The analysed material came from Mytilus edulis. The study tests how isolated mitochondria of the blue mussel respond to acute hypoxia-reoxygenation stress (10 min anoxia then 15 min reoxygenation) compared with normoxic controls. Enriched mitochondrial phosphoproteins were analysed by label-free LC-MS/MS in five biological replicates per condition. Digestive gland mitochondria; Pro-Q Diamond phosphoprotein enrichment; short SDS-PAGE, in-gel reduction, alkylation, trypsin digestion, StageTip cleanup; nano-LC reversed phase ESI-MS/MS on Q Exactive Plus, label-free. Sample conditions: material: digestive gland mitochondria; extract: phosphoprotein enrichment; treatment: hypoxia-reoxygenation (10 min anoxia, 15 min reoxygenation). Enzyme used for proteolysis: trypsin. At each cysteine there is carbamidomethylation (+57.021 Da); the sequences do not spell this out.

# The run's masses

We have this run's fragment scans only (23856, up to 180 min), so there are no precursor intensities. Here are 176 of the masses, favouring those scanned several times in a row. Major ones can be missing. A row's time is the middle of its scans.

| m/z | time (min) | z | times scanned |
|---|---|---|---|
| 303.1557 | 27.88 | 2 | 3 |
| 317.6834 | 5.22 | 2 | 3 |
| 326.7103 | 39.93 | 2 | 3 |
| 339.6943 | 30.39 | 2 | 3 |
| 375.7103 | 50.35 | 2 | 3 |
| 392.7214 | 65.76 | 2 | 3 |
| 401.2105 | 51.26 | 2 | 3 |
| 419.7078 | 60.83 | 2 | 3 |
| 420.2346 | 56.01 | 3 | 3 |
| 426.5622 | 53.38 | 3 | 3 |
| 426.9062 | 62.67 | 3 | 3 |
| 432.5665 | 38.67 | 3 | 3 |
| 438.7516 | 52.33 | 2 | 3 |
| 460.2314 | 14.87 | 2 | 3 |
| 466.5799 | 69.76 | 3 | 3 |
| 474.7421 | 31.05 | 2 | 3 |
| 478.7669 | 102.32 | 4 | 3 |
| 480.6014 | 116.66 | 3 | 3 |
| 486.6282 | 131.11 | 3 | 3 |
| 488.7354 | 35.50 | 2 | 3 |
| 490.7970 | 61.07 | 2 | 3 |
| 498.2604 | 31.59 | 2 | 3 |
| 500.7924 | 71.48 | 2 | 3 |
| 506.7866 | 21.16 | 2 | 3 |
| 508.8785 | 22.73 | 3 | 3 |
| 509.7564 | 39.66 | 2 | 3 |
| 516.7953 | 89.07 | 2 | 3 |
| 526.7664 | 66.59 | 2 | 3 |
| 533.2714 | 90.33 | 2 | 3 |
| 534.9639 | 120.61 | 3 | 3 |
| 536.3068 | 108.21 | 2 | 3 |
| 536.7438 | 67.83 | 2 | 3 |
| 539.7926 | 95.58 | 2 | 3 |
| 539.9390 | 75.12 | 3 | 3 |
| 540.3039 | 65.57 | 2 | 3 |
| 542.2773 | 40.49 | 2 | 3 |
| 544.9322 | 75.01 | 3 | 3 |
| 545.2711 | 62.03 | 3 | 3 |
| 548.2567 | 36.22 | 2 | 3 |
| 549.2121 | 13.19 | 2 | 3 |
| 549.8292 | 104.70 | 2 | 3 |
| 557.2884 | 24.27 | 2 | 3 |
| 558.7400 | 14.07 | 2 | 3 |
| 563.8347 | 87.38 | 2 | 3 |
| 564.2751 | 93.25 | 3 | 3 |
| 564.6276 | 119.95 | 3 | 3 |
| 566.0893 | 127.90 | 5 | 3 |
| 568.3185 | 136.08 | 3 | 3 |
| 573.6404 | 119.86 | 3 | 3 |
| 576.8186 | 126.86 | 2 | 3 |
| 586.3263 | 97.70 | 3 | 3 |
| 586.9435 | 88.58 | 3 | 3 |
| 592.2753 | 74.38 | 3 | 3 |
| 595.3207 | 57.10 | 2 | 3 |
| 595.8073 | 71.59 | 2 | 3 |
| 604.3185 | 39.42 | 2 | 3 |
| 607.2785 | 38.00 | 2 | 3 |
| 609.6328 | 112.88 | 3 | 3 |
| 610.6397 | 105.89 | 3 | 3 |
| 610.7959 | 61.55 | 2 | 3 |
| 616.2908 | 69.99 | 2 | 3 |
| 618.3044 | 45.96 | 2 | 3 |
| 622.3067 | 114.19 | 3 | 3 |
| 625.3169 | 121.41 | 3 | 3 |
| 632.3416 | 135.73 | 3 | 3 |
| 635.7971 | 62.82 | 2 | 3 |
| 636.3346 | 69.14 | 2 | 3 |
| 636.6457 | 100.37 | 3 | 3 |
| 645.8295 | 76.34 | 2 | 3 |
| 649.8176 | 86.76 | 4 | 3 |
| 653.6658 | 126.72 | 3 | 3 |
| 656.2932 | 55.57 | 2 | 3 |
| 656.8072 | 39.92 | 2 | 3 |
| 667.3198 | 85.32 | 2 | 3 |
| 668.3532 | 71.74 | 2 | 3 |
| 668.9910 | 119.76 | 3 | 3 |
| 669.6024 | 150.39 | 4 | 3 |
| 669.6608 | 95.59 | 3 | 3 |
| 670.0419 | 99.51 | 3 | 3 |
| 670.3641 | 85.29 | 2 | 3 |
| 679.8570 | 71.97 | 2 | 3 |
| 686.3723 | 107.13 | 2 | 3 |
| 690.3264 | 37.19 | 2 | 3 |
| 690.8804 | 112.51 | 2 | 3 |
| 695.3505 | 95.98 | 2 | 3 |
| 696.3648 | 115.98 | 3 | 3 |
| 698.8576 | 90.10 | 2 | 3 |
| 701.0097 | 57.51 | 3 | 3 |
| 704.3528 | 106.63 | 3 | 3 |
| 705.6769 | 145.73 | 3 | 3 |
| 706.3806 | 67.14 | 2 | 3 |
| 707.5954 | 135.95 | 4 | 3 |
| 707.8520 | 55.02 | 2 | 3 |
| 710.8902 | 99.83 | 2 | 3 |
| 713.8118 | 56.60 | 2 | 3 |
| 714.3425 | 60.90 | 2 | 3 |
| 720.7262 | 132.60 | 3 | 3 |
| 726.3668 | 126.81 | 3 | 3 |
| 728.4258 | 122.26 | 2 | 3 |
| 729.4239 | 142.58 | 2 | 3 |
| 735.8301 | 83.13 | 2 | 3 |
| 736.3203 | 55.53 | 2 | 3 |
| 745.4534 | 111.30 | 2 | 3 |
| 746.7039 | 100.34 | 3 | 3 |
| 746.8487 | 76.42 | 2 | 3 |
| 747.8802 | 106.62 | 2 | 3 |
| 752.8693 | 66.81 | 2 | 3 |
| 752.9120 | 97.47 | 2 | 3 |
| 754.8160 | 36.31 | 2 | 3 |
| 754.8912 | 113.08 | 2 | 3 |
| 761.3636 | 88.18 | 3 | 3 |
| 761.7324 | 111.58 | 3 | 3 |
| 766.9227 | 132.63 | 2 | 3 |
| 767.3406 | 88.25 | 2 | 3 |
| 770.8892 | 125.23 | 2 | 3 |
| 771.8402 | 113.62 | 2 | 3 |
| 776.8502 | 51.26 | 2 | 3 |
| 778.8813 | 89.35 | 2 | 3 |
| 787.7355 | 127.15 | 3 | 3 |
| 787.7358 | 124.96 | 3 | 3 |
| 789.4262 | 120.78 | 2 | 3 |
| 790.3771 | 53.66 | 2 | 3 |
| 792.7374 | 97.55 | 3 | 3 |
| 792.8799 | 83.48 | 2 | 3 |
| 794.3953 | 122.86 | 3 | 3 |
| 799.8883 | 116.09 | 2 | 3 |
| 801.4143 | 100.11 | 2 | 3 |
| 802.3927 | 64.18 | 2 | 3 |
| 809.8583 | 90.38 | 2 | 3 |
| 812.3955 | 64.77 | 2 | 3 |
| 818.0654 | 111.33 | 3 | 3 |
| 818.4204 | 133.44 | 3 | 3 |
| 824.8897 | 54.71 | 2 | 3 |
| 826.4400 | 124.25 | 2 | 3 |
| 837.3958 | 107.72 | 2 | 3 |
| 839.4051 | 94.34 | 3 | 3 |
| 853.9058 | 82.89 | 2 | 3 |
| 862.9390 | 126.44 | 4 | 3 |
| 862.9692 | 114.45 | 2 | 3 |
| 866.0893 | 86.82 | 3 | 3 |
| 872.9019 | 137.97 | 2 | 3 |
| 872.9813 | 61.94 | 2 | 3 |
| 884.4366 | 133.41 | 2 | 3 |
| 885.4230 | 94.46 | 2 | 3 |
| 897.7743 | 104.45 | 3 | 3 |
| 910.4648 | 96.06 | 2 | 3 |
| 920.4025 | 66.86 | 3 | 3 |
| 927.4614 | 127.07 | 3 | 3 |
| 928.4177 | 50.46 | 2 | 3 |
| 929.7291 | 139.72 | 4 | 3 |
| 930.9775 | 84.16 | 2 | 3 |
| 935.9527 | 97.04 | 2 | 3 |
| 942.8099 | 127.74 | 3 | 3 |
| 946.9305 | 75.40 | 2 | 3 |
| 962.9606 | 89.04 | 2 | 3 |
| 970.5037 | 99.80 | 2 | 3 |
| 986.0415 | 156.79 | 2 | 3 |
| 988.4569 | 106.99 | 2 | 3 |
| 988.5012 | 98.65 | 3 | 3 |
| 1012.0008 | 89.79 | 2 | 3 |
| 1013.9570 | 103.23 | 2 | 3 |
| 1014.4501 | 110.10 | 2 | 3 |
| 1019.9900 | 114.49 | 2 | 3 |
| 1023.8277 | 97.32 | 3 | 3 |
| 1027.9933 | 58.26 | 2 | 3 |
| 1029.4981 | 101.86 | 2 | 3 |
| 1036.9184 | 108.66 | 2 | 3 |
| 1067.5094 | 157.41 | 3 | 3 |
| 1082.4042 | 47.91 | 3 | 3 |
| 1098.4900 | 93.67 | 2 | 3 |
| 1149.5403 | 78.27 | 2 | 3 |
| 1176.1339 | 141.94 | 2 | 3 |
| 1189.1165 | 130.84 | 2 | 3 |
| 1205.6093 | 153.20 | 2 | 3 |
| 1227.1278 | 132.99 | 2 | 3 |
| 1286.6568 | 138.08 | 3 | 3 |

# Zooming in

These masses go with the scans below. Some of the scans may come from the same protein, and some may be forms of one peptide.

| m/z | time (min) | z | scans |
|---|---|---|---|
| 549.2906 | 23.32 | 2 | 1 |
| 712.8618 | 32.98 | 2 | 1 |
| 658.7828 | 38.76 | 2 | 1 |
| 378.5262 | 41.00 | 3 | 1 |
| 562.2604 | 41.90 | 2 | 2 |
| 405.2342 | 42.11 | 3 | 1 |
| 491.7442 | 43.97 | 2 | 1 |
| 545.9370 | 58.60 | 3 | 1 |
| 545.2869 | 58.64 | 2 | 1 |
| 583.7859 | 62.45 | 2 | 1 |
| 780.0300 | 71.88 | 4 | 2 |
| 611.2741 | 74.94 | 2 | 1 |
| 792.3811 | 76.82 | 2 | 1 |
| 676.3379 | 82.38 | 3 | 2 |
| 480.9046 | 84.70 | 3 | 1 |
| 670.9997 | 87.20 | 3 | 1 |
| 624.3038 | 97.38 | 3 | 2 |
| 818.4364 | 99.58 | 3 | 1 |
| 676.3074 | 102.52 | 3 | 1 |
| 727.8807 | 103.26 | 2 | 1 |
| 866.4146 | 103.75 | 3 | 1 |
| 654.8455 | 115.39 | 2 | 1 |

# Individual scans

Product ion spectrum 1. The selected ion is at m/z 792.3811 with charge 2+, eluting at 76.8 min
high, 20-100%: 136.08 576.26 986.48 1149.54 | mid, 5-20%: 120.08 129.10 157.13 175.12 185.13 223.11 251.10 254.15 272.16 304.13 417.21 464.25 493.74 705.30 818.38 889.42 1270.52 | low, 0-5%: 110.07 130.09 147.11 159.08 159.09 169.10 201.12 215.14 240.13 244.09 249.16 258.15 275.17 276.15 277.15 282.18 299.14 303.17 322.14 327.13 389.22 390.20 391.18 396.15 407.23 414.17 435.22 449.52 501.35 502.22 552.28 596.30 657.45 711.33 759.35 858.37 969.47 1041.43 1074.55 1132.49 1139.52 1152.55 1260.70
Peak annotations: 147.11 (y1 +K), 276.15 (y2 +E), 391.18 (y3 +D), 576.26 (y5 +GQ), 705.30 (y6 +E), 818.38 (y7 +L), 889.42 (y8 +A), 986.48 (y9 +P), 493.74 (y9^2+), 1149.54 (y10 +Y), 185.13 (b2 +LA), 272.16 (b3 +S), 435.22 (b4 +Y), 129.10 (y1-18), 130.09 (y1-17), 258.15 (y2-18), 502.22 (y4-17), 254.15 (b3-18), 417.21 (b4-18), 157.13 (a2), 407.23 (a4), 159.08 (internal-AS), 169.10 (internal-PA), 223.11 (internal-SY-28), 244.09 (internal-QD), 251.10 (internal-SY), 282.18 (internal-PAL), 299.14 (internal-YY-28), 304.13 (internal-ASY-18), 322.14 (internal-ASY), 327.13 (internal-YY), 136.08 (imm. Y)
Proposed peptide: LASYYPALEGQDEK
Confidence: confident, 99%
Other candidates: none in contention
From: Prostaglandin E synthase 2 (MEDL_3533, A0A8S3Q231)

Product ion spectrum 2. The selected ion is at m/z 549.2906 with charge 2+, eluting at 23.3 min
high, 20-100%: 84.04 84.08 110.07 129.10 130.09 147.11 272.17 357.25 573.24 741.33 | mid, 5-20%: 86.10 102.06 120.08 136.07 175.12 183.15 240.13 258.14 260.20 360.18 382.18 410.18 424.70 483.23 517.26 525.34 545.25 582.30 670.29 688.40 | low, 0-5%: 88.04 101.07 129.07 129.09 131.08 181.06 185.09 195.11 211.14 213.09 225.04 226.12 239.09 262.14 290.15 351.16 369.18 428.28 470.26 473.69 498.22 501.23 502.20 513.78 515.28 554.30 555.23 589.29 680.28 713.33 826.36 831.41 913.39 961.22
Peak annotations: 147.11 (y1 +K), 260.20 (y2 +L), 357.25 (y3 +P), 428.28 (y4 +A), 525.34 (y5 +P), 688.40 (y6 +Y), 470.26 (y9^2+ +GGH), 513.78 (y10^2+ +S), 410.18 (b5), 573.24 (b6 +Y), 670.29 (b7 +P), 741.33 (b8 +A), 129.10 (y1-18), 130.09 (y1-17), 555.23 (b6-18), 131.08 (a2), 382.18 (a5), 545.25 (a6), 713.33 (a8), 84.08 (imm. K-17), 86.10 (imm. L/I), 110.07 (imm. H), 136.07 (imm. Y)
Proposed peptide: ASGGHYPAPLK
Confidence: confident, 99%
Other candidates: none in contention
From: enoyl-CoA hydratase (MEDL_21747, A0A8S3RDS9)

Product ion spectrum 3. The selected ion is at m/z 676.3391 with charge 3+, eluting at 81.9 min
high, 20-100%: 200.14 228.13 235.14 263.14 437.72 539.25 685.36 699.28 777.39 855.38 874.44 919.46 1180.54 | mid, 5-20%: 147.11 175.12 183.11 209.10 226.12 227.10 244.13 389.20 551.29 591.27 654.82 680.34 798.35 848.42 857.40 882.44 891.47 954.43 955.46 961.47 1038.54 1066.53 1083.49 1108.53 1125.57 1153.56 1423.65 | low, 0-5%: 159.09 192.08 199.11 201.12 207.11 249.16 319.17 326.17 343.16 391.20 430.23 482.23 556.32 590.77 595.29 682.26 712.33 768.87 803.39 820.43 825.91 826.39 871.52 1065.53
Peak annotations: 175.12 (y1 +R), 551.29 (y5), 680.34 (y6 +E), 777.39 (y7 +P), 389.20 (y7^2+), 874.44 (y8 +P), 437.72 (y8^2+), 961.47 (y9 +S), 1108.53 (y10 +F), 556.32 (b5), 685.36 (b6 +E), 848.42 (b7 +Y), 919.46 (b8 +A), 1066.53 (b9 +F), 1153.56 (b10 +S), 820.43 (a7), 1038.54 (a9), 1125.57 (a10)
Proposed peptide: RQATVEYAFSPPESFAAR
Confidence: confident, 99%
Other candidates: none in contention
From: Translocon-associated protein subunit alpha (MEDL_60177, A0A8S3V1R7)

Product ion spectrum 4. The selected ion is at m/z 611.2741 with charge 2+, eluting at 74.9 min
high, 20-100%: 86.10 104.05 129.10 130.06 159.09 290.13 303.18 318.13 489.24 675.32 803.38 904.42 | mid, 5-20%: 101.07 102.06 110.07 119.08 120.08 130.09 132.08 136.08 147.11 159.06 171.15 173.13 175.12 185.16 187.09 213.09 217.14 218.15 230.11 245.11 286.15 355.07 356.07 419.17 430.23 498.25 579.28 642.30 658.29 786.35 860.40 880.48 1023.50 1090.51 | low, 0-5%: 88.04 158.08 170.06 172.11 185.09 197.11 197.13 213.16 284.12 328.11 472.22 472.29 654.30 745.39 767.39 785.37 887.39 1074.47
Peak annotations: 175.12 (y1 +R), 303.18 (y2 +Q), 489.24 (y4 +GE), 675.32 (y5 +W), 803.38 (y6 +Q), 904.42 (y7 +T), 1090.51 (y8 +W), 318.13 (b2 +MW), 419.17 (b3 +T), 286.15 (y2-17), 472.22 (y4-17), 658.29 (y5-17), 785.37 (y6-18), 786.35 (y6-17), 887.39 (y7-17), 290.13 (a2), 230.11 (internal-TQ), 101.07 (imm. Q), 102.06 (imm. E), 104.05 (imm. M), 159.09 (imm. W)
Proposed peptide: MWTQWGEQR
Confidence: confident, 99%
Other candidates: none in contention
From: ERV29 (MEDL_10644, A0A8S3QGC0)

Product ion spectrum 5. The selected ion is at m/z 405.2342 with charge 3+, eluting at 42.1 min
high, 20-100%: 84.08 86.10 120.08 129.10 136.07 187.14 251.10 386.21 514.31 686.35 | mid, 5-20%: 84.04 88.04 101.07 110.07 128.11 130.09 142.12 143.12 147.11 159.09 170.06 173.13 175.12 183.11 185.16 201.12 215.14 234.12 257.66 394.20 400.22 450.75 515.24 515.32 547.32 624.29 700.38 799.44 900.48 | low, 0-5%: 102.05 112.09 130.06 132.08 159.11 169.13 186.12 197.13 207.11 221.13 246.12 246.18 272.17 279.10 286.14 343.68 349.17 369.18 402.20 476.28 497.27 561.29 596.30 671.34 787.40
Peak annotations: 147.11 (y1 +K), 514.31 (y4 +PNR), 257.66 (y4^2+), 686.35 (y6 +GD), 343.68 (y6^2+), 799.44 (y7 +I), 400.22 (y7^2+), 900.48 (y8 +T), 450.75 (y8^2+), 215.14 (b2 +TI), 129.10 (y1-18), 130.09 (y1-17), 197.13 (b2-18), 187.14 (a2), 173.13 (internal-VT-28), 183.11 (internal-VT-18), 201.12 (internal-VT), 286.14 (internal-IGD), 84.08 (imm. K-17), 86.10 (imm. L/I), 88.04 (imm. D), 112.09 (imm. R-17)
Proposed peptide: TIVTIGDPNRK
Confidence: confident, 99%
Other candidates: none in contention
From: non-specific serine/threonine protein kinase (MEDL_68198, A0A8S3VL10)

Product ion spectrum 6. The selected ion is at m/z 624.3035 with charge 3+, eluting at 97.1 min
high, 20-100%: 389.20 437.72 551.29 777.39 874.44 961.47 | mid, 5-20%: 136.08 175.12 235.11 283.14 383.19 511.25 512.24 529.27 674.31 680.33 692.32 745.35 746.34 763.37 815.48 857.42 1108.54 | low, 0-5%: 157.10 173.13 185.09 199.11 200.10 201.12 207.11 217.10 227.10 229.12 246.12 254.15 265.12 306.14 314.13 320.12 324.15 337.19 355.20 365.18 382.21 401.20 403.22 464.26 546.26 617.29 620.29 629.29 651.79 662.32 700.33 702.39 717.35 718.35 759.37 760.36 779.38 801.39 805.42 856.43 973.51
Against scan 3, the neutral mass is about 156.11 Da lighter. Recurring here: that scan's y5, y6, y7, y7^2+, y8, y8^2+, y9 and y10. Shifted by that mass: that scan's b6 to 529.27 (b5 here), b7 to 692.32 (b6 here).
Peak annotations: 175.12 (y1 +R), 464.26 (y4 +FAA), 551.29 (y5 +S), 680.33 (y6 +E), 777.39 (y7 +P), 389.20 (y7^2+), 874.44 (y8 +P), 437.72 (y8^2+), 961.47 (y9 +S), 1108.54 (y10 +F), 200.10 (b2 +QA), 529.27 (b5 +TVE), 692.32 (b6 +Y), 662.32 (y6-18), 759.37 (y7-18), 760.36 (y7-17), 856.43 (y8-18), 857.42 (y8-17), 546.26 (y10-17^2+), 283.14 (b3-18), 382.21 (b4-18), 383.19 (b4-17), 511.25 (b5-18), 512.24 (b5-17), 674.31 (b6-18), 745.35 (b7-18), 746.34 (b7-17), 157.10 (internal-SP-28), 173.13 (internal-TV-28), 185.09 (internal-SP), 199.11 (internal-PE-28), 201.12 (internal-TV), 207.11 (internal-YA-28), 227.10 (internal-PE), 229.12 (internal-VE), 235.11 (internal-YA), 306.14 (internal-AFS), 314.13 (internal-PES), 324.15 (internal-PPE), 401.20 (internal-ATVE), 629.29 (internal-PPESFA), 136.08 (imm. Y)
Proposed peptide: QATVEYAFSPPESFAAR
Confidence: confident, 99%
Other candidates: none in contention
From: Translocon-associated protein subunit alpha (MEDL_60177, A0A8S3V1R7)

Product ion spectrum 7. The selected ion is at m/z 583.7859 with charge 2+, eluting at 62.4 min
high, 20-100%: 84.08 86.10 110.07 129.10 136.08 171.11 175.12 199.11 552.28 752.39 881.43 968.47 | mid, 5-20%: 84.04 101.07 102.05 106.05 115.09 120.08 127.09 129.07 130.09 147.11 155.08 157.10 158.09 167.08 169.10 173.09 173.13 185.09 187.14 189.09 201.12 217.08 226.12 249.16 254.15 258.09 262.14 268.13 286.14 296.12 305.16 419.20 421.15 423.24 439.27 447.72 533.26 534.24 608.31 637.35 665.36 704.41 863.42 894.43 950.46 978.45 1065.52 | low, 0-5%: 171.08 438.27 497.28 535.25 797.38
Peak annotations: 175.12 (y1 +R), 423.24 (y3 +TF), 552.28 (y4 +Q[Deamidated]), 665.36 (y5 +L), 752.39 (y6 +S), 881.43 (y7 +E), 968.47 (y8 +S), 1065.52 (y9 +P), 533.26 (y9^2+), 199.11 (b2 +TP), 286.14 (b3 +S), 158.09 (y1-17), 305.16 (y2-17), 535.25 (y4-17), 863.42 (y7-18), 950.46 (y8-18), 268.13 (b3-18), 171.11 (a2), 157.10 (internal-PS-28), 167.08 (internal-PS-18), 173.13 (internal-SL-28), 185.09 (internal-PS), 189.09 (internal-SE-28), 201.12 (internal-SL), 217.08 (internal-SE), 84.04 (imm. E-18), 86.10 (imm. L/I), 102.05 (imm. E), 120.08 (imm. F)
Proposed peptide: TPSESLQ[Deamidated]TFR
Confidence: confident, 99%
Other candidates: none in contention
From: Prostaglandin E synthase 2 (MEDL_3533, A0A8S3Q231)

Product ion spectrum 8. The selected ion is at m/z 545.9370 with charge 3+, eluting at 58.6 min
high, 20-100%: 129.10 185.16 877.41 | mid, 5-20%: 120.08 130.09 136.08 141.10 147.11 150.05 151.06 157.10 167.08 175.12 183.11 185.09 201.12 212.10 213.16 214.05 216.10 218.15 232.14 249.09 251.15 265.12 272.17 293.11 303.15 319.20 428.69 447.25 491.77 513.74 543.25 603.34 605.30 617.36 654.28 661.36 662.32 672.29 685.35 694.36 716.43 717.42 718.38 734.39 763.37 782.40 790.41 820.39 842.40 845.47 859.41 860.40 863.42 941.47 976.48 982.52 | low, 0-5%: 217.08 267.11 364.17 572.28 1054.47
Peak annotations: 147.11 (y1 +K), 218.15 (y2 +A), 319.20 (y3 +T), 447.25 (y4 +Q), 617.36 (y6 +AV), 716.43 (y7 +V), 845.47 (y8 +E), 982.52 (y9 +H), 491.77 (y9^2+), 694.36 (y12^2+ +EYL), 249.09 (b2 +TM[Oxidation]), 654.28 (b5 +EYL), 129.10 (y1-18), 130.09 (y1-17), 201.12 (y2-17), 685.35 (y12-18^2+), 185.09 (b2-64), 543.25 (internal-EYLH), 136.08 (imm. Y)
Proposed peptide: TM[Oxidation]EYLHEVAVQTAK
Confidence: confident, 99%
Other candidates: none in contention
From: enoyl-CoA hydratase (MEDL_21747, A0A8S3RDS9)
Another precursor seems to contribute: LVGGTGPFEGR (2+), giving 175.12 (y1), 213.16 (b2), 232.14 (y2), 605.30 (y5), 662.32 (y6), 763.37 (y7), 820.39 (y8), 877.41 (y9), 976.48 (y10)

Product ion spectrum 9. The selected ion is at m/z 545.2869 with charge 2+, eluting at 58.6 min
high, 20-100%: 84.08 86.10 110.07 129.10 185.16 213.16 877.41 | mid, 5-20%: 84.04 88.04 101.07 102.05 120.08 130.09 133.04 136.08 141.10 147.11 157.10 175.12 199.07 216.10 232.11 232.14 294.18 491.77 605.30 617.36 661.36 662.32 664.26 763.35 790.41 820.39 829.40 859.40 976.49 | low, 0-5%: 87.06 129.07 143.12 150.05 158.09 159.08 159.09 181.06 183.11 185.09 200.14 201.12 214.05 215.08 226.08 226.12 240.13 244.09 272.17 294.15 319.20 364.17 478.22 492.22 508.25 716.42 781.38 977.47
Peak annotations: 175.12 (y1 +R), 232.14 (y2 +G), 508.25 (y4 +FE), 605.30 (y5 +P), 662.32 (y6 +G), 820.39 (y8 +GT), 877.41 (y9 +G), 976.49 (y10 +V), 213.16 (b2 +LV), 158.09 (y1-17), 294.15 (y5-18^2+), 859.40 (y9-18), 185.16 (a2), 129.10 (internal-VG-28), 157.10 (internal-VG), 159.08 (internal-GT), 216.10 (internal-GGT), 84.04 (imm. E-18), 86.10 (imm. L/I), 102.05 (imm. E), 120.08 (imm. F)
Proposed peptide: LVGGTGPFEGR
Confidence: confident, 99%
Other candidates: none in contention
From: DMBT1 (MEDL_49784, A0A8S3U102)

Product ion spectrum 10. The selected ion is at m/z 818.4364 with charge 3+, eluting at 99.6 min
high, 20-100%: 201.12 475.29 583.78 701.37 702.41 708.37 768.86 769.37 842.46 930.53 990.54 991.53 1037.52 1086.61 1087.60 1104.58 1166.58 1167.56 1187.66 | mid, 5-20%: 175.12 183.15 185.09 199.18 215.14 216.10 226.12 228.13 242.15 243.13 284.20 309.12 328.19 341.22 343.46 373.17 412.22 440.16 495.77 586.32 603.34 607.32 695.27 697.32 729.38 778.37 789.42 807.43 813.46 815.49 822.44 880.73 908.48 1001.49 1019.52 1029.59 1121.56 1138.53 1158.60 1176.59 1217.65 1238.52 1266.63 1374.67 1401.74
Peak annotations: no assignments
Proposed peptide: unassigned
Some peaks fit a peptide that may have been co-isolated: LQVEHTVTEEVTGVDLVQSQIK (3+), giving 242.15 (b2), 341.22 (b3), 475.29 (y4), 603.34 (y5), 607.32 (b5), 702.41 (y6), 708.37 (b6), 908.48 (b8), 930.53 (y8), 1029.59 (y9), 1086.61 (y10), 1187.66 (y11)

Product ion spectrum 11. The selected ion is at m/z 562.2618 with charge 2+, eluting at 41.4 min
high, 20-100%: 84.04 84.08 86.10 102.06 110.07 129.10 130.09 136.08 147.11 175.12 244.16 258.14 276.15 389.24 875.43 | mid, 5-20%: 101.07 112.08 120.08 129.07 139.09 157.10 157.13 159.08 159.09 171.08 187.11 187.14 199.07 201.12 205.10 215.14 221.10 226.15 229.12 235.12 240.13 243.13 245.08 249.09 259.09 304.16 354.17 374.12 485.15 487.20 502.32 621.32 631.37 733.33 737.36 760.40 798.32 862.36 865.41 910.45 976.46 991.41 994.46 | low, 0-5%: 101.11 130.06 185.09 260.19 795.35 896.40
Peak annotations: 147.11 (y1 +K), 276.15 (y2 +E), 389.24 (y3 +I), 502.32 (y4 +I), 631.37 (y5 +E), 760.40 (y6 +E), 875.43 (y7 +D), 249.09 (b2 +M[Oxidation]T), 129.10 (y1-18), 130.09 (y1-17), 258.14 (y2-18), 185.09 (b2-64), 221.10 (a2), 374.12 (internal-DEE), 487.20 (internal-DEEI), 84.04 (imm. E-18), 84.08 (imm. K-17), 86.10 (imm. L/I), 101.11 (imm. K), 102.06 (imm. E)
Proposed peptide: M[Oxidation]TDEEIIEK
Confidence: confident, 99%
Other candidates: none in contention
From: non-specific serine/threonine protein kinase (MEDL_68198, A0A8S3VL10)

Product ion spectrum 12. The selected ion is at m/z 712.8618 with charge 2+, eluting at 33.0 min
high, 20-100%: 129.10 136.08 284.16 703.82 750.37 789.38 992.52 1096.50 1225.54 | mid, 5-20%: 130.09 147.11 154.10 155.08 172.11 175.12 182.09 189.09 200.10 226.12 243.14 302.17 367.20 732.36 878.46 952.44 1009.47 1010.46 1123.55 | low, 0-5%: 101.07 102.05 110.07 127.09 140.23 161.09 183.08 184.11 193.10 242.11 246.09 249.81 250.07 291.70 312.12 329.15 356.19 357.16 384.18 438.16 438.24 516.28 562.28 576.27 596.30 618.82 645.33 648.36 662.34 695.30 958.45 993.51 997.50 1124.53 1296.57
Peak annotations: 147.11 (y1 +K), 367.20 (y3 +GY), 438.24 (y4 +A), 596.30 (y6 +SA), 750.37 (y8 +PG), 878.46 (y9 +K), 992.52 (y10 +N), 1123.55 (y11 +M), 562.28 (y11^2+), 618.82 (y12^2+ +L), 662.34 (y13^2+ +S), 189.09 (b2 +TS), 302.17 (b3 +L), 129.10 (y1-18), 130.09 (y1-17), 732.36 (y8-18), 284.16 (b3-18), 161.09 (a2), 127.09 (internal-PG-28), 155.08 (internal-PG), 200.10 (internal-AAG), 242.11 (internal-PGS), 243.14 (internal-NK), 246.09 (internal-MN), 384.18 (internal-PGSAA), 136.08 (imm. Y)
Proposed peptide: TSLMNKPGSAAGYK
Confidence: confident, 99%
Other candidates: none in contention
From: enoyl-CoA hydratase (MEDL_21747, A0A8S3RDS9)

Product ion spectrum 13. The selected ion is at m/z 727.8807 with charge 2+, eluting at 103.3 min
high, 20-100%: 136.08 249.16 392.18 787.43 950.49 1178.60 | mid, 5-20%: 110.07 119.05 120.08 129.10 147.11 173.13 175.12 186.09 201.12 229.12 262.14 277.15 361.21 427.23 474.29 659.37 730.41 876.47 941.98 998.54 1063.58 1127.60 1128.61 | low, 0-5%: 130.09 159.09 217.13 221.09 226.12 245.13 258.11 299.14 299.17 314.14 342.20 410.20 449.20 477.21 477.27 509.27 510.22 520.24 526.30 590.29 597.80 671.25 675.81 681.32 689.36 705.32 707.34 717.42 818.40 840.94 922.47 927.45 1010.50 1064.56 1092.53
Peak annotations: 147.11 (y1 +K), 262.14 (y2 +D), 361.21 (y3 +V), 474.29 (y4 +L), 659.37 (y6 +GQ), 730.41 (y7 +A), 787.43 (y8 +G), 950.49 (y9 +Y), 1063.58 (y10 +L), 1178.60 (y11 +D), 277.15 (b2 +YL), 392.18 (b3 +D), 129.10 (y1-18), 130.09 (y1-17), 707.34 (b6-18), 249.16 (a2), 186.09 (internal-GQ), 201.12 (internal-LD-28), 221.09 (internal-YG), 229.12 (internal-LD), 299.17 (internal-GQL), 314.14 (internal-GAGQ), 342.20 (internal-LDL), 449.20 (internal-DLYG), 136.08 (imm. Y)
Proposed peptide: YLDLYGAGQLVDK
Confidence: confident, 99%
Other candidates: none in contention
From: enoyl-CoA hydratase (MEDL_21747, A0A8S3RDS9)

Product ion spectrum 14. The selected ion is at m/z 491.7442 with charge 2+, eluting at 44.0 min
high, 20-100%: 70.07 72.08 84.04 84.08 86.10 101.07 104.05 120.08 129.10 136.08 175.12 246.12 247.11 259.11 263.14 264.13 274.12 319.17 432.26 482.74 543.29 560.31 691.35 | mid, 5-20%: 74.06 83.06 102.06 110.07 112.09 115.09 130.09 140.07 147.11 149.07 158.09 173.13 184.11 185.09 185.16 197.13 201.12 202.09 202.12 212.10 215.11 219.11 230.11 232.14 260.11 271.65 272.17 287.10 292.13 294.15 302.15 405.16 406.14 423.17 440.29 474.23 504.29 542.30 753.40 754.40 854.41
Peak annotations: 175.12 (y1 +R), 232.14 (y2 +G), 319.17 (y3 +S), 432.26 (y4 +L), 560.31 (y5 +Q), 691.35 (y6 +M), 854.41 (y7 +Y), 292.13 (b2 +QY), 423.17 (b3 +M), 158.09 (y1-17), 215.11 (y2-17), 302.15 (y3-17), 542.30 (y5-18), 543.29 (y5-17), 271.65 (y5-18^2+), 274.12 (b2-18), 405.16 (b3-18), 406.14 (b3-17), 101.07 (a1), 264.13 (a2), 482.74 (parent-18^2+), 173.13 (internal-LS-28), 201.12 (internal-LS), 260.11 (internal-MQ), 84.04 (imm. Q-17), 86.10 (imm. L/I), 104.05 (imm. M), 112.09 (imm. R-17), 136.08 (imm. Y)
Proposed peptide: QYMQLSGR
Confidence: confident, 99%
Other candidates: none in contention
From: ERV29 (MEDL_10644, A0A8S3QGC0)

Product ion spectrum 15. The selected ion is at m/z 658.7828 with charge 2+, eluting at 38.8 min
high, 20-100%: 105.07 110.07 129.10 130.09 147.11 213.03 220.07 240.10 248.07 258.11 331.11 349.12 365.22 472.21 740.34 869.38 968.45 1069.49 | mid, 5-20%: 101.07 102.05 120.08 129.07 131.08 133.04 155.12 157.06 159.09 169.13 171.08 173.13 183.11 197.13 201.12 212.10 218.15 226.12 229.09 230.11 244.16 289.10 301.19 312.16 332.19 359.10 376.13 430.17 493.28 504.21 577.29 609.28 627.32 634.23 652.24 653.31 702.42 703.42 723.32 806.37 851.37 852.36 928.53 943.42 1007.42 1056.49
Peak annotations: 147.11 (y1 +K), 218.15 (y2 +A), 365.22 (y3 +F), 493.28 (y4 +Q), 653.31 (y5 +C), 740.34 (y6 +S), 869.38 (y7 +E), 968.45 (y8 +V), 1069.49 (y9 +T), 248.07 (b2 +SC), 349.12 (b3 +T), 129.10 (y1-18), 130.09 (y1-17), 201.12 (y2-17), 723.32 (y6-17), 851.37 (y7-18), 852.36 (y7-17), 331.11 (b3-18), 430.17 (b4-18), 220.07 (a2), 289.10 (internal-CQ), 376.13 (internal-SCQ), 101.07 (imm. Q), 102.05 (imm. E), 120.08 (imm. F), 133.04 (imm. C(cam))
Proposed peptide: SCTVESCQFAK
Confidence: confident, 99%
Other candidates: none in contention
From: carnitine O-palmitoyltransferase (MEDL_21585, A0A8S3RGG0)

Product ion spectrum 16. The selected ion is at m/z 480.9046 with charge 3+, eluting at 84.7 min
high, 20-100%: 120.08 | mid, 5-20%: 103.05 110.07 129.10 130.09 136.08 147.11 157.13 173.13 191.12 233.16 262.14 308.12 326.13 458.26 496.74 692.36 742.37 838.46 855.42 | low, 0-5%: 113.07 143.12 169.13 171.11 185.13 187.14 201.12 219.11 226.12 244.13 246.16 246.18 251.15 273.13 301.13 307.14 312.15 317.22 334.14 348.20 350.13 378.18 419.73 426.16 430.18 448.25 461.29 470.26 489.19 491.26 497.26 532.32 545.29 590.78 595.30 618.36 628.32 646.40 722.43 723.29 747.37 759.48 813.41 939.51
Peak annotations: 147.11 (y1 +K), 262.14 (y2 +D), 458.26 (y4 +PV), 545.29 (y5 +S), 692.36 (y6 +F), 855.42 (y7 +Y), 496.74 (y8^2+ +H), 590.78 (y10^2+ +GM), 129.10 (y1-18), 130.09 (y1-17), 244.13 (y2-18), 233.16 (a2), 143.12 (internal-IG-28), 171.11 (internal-IG), 273.13 (internal-HY-28), 301.13 (internal-HY), 312.15 (internal-PVD), 326.13 (internal-GMH), 489.19 (internal-GMHY), 110.07 (imm. H), 120.08 (imm. F), 136.08 (imm. Y)
Proposed peptide: FIGMHYFSPVDK
Confidence: confident, 99%
Other candidates: none in contention
From: enoyl-CoA hydratase (MEDL_21747, A0A8S3RDS9)

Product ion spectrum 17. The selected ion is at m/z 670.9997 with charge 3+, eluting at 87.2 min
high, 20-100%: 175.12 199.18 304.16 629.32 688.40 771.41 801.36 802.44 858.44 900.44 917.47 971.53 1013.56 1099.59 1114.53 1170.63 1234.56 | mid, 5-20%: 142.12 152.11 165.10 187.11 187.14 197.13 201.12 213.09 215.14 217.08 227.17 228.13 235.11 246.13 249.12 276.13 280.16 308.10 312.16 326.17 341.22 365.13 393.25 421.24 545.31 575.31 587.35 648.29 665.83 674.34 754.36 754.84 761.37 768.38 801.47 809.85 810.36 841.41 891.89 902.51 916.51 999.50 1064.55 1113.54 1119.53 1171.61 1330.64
Peak annotations: 175.12 (y1 +R), 545.31 (y4 +QNK), 771.41 (y6 +PE), 858.44 (y7 +S), 971.53 (y8 +L), 1099.59 (y9 +Q), 1170.63 (y10 +A), 1330.64 (y11 +C), 665.83 (y11^2+), 841.41 (y14^2+ +FGF), 215.14 (b2 +LT), 197.13 (b2-18), 312.16 (b3-18), 187.14 (a2), 365.13 (internal-GFC)
Proposed peptide: LTDFGFCAQLSPEQNKR
Confidence: probable, 90%
Other candidates: none in contention
From: non-specific serine/threonine protein kinase (MEDL_68198, A0A8S3VL10)

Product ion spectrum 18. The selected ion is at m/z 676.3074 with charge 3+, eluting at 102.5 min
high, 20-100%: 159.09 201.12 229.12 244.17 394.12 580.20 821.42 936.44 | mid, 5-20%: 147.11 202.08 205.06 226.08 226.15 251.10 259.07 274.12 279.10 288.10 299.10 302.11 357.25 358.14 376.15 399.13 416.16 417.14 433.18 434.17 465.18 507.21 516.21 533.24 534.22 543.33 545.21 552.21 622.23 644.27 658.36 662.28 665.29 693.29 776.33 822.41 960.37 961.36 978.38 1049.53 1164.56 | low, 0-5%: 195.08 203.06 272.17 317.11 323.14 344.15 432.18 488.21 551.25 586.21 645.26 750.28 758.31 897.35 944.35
Peak annotations: 147.11 (y1 +K), 244.17 (y2 +P), 357.25 (y3 +I), 543.33 (y4 +W), 658.36 (y5 +D), 821.42 (y6 +Y), 936.44 (y7 +D), 1049.53 (y8 +I), 1164.56 (y9 +D), 229.12 (b2 +VE), 376.15 (b3 +M[Oxidation]), 433.18 (b4 +G), 534.22 (b5 +T), 662.28 (b6 +Q), 776.33 (b7 +N), 978.38 (b9 +SD), 226.15 (y2-18), 358.14 (b3-18), 516.21 (b5-18), 644.27 (b6-18), 758.31 (b7-18), 960.37 (b9-18), 961.36 (b9-17), 201.12 (a2), 202.08 (internal-NS), 203.06 (internal-SD), 205.06 (internal-M[Oxidation]G), 251.10 (internal-DY-28), 274.12 (internal-DW-28), 279.10 (internal-DY), 299.10 (internal-NSD-18), 302.11 (internal-DW), 317.11 (internal-NSD), 344.15 (internal-DID), 394.12 (internal-DYD), 434.17 (internal-M[Oxidation]GTQ), 465.18 (internal-YDW), 507.21 (internal-DIDY), 580.20 (internal-DYDW), 159.09 (imm. W)
Proposed peptide: VEM[Oxidation]GTQNSDIDYDWIPK
Confidence: confident, 99%
Other candidates: none in contention
From: Translocon-associated protein subunit alpha (MEDL_60177, A0A8S3V1R7)

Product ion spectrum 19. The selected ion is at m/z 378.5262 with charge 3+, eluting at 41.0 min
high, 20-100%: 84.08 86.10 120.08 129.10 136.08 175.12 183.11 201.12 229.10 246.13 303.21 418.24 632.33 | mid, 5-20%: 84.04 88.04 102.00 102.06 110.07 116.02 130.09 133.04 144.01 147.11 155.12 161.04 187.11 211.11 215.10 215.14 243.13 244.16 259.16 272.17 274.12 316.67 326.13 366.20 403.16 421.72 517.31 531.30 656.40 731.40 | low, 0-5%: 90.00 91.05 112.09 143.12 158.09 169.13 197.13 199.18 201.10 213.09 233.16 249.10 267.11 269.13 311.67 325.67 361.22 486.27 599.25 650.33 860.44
Peak annotations: 175.12 (y1 +R), 303.21 (y2 +K), 418.24 (y3 +D), 517.31 (y4 +V), 259.16 (y4^2+), 632.33 (y5 +D), 316.67 (y5^2+), 731.40 (y6 +V), 366.20 (y6^2+), 860.44 (y7 +E), 274.12 (b2 +CL), 403.16 (b3 +E), 158.09 (y1-17), 421.72 (y7-18^2+), 599.25 (b5-18), 133.04 (a1), 246.13 (a2), 187.11 (internal-VD-28), 215.10 (internal-VD), 215.14 (internal-LE-28), 243.13 (internal-LE), 84.04 (imm. E-18), 84.08 (imm. K-17), 86.10 (imm. L/I), 88.04 (imm. D), 102.06 (imm. E), 112.09 (imm. R-17)
Proposed peptide: CLEVDVDKR
Confidence: confident, 99%
Other candidates: none in contention
From: non-specific serine/threonine protein kinase (MEDL_68198, A0A8S3VL10)

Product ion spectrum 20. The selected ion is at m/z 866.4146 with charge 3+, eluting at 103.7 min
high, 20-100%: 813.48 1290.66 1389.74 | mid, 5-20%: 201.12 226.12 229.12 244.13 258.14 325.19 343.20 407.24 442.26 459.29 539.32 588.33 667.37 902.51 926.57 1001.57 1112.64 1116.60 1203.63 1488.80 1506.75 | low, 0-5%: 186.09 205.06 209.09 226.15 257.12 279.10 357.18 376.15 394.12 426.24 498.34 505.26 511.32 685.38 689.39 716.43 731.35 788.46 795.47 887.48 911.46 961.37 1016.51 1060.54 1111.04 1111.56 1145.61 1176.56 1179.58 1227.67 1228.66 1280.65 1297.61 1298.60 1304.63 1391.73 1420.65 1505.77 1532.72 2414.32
Peak annotations: 459.29 (y4), 588.33 (y5 +E), 716.43 (y6 +K), 813.48 (y7 +P), 407.24 (y7^2+), 926.57 (y8 +I), 1112.64 (y9 +W), 1227.67 (y10 +D), 1505.77 (y12 +DY), 1111.04 (y19^2+), 229.12 (b2 +VE), 376.15 (b3 +M[Oxidation]), 258.14 (y2-17), 442.26 (y4-17), 795.47 (y7-18), 201.12 (a2), 205.06 (internal-M[Oxidation]G), 226.15 (internal-PK), 279.10 (internal-DY), 426.24 (internal-PKEA), 539.32 (internal-PKEAL), 667.37 (internal-PKEALQ)
Proposed peptide: VEM[Oxidation]GTQNSDIDYDWIPKEALQK picked at isotope +1
Confidence: probable, 90%
Other candidates: none in contention
From: Translocon-associated protein subunit alpha (MEDL_60177, A0A8S3V1R7)

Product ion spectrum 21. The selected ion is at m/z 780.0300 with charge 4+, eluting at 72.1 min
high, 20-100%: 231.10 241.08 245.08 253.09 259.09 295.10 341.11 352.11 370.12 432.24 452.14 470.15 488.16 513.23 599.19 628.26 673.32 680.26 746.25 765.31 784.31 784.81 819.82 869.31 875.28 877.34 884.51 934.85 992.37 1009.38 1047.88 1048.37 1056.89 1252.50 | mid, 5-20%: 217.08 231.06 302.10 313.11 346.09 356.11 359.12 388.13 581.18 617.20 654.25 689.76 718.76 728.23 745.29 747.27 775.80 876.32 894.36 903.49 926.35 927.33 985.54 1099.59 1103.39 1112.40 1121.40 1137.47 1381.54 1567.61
Peak annotations: no assignments
Proposed peptide: unknown

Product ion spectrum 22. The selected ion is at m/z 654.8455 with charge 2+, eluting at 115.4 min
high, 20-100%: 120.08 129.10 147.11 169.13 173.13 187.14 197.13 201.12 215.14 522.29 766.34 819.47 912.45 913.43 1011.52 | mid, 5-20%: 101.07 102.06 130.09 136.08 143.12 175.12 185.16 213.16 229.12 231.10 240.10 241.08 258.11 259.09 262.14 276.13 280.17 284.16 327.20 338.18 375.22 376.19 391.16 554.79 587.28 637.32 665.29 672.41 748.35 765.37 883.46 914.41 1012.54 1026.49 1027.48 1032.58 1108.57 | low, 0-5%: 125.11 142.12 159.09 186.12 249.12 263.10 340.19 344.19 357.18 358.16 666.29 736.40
Peak annotations: 147.11 (y1 +K), 262.14 (y2 +D), 375.22 (y3 +L), 522.29 (y4 +F), 637.32 (y5 +D), 765.37 (y6 +Q), 912.45 (y7 +F), 1011.52 (y8 +V), 1108.57 (y9 +P), 554.79 (y9^2+), 201.12 (b2 +LS), 129.10 (y1-18), 130.09 (y1-17), 748.35 (y6-17), 280.17 (b3-18), 173.13 (a2), 284.16 (internal-SPV), 344.19 (internal-PVF), 376.19 (internal-DFL), 391.16 (internal-FQD), 101.07 (imm. Q), 120.08 (imm. F)
Proposed peptide: LSPVFQDFLDK
Confidence: confident, 99%
Other candidates: none in contention
From: non-specific serine/threonine protein kinase (MEDL_68198, A0A8S3VL10)

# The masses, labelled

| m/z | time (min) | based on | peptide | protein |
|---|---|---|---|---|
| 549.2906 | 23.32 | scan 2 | ASGGHYPAPLK | enoyl-CoA hydratase (A0A8S3RDS9) |
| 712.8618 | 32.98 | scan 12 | TSLMNKPGSAAGYK | enoyl-CoA hydratase (A0A8S3RDS9) |
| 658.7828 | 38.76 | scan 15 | SCTVESCQFAK | carnitine O-palmitoyltransferase (A0A8S3RGG0) |
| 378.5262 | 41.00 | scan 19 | CLEVDVDKR | non-specific serine/threonine protein kinase (A0A8S3VL10) |
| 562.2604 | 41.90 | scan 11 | M[Oxidation]TDEEIIEK | non-specific serine/threonine protein kinase (A0A8S3VL10) |
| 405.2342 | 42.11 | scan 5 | TIVTIGDPNRK | non-specific serine/threonine protein kinase (A0A8S3VL10) |
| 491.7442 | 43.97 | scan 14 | QYMQLSGR | ERV29 (A0A8S3QGC0) |
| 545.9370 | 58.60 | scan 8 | TM[Oxidation]EYLHEVAVQTAK | enoyl-CoA hydratase (A0A8S3RDS9) |
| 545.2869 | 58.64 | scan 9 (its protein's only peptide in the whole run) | LVGGTGPFEGR | DMBT1 (A0A8S3U102) (rests on one peptide) |
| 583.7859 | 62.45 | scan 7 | TPSESLQ[Deamidated]TFR | Prostaglandin E synthase 2 (A0A8S3Q231) |
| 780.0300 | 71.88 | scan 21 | unlabelled | - |
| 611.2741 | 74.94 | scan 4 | MWTQWGEQR | ERV29 (A0A8S3QGC0) |
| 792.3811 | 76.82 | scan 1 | LASYYPALEGQDEK | Prostaglandin E synthase 2 (A0A8S3Q231) |
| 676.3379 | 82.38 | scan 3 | RQATVEYAFSPPESFAAR | Translocon-associated protein subunit alpha (A0A8S3V1R7) |
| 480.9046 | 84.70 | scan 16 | FIGMHYFSPVDK | enoyl-CoA hydratase (A0A8S3RDS9) |
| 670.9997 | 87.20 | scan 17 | LTDFGFCAQLSPEQNKR | non-specific serine/threonine protein kinase (A0A8S3VL10) |
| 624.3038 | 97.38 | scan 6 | QATVEYAFSPPESFAAR | Translocon-associated protein subunit alpha (A0A8S3V1R7) |
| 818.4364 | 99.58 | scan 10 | unlabelled | - |
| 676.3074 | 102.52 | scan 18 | VEM[Oxidation]GTQNSDIDYDWIPK | Translocon-associated protein subunit alpha (A0A8S3V1R7) |
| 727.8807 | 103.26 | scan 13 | YLDLYGAGQLVDK | enoyl-CoA hydratase (A0A8S3RDS9) |
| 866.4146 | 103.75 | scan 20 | VEM[Oxidation]GTQNSDIDYDWIPKEALQK picked at isotope +1 | Translocon-associated protein subunit alpha (A0A8S3V1R7) |
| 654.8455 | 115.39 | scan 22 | LSPVFQDFLDK | non-specific serine/threonine protein kinase (A0A8S3VL10) |

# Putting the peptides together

- Scans 1 and 7: 2 peptides of Prostaglandin E synthase 2 (MEDL_3533, A0A8S3Q231). These scans cover residues 191-204 and 242-251 of its 374 residues.
- Scans 2, 8, 12, 13 and 16: 5 peptides of enoyl-CoA hydratase (MEDL_21747, A0A8S3RDS9). These scans cover residues 235-248, 292-302, 309-322, 495-506 and 678-690 of its 722 residues.
- Scans 3, 6, 18 and 20: 4 peptides of Translocon-associated protein subunit alpha (MEDL_60177, A0A8S3V1R7). These scans cover residues 136-153 and 230-251 of its 276 residues.
- Scans 4 and 14: 2 peptides of ERV29 (MEDL_10644, A0A8S3QGC0). These scans cover residues 45-53 and 156-163 of its 270 residues.
- Scans 5, 11, 17, 19 and 22: 5 peptides of non-specific serine/threonine protein kinase (MEDL_68198, A0A8S3VL10). These scans cover residues 294-302, 305-315, 455-471 and 540-559 of its 594 residues.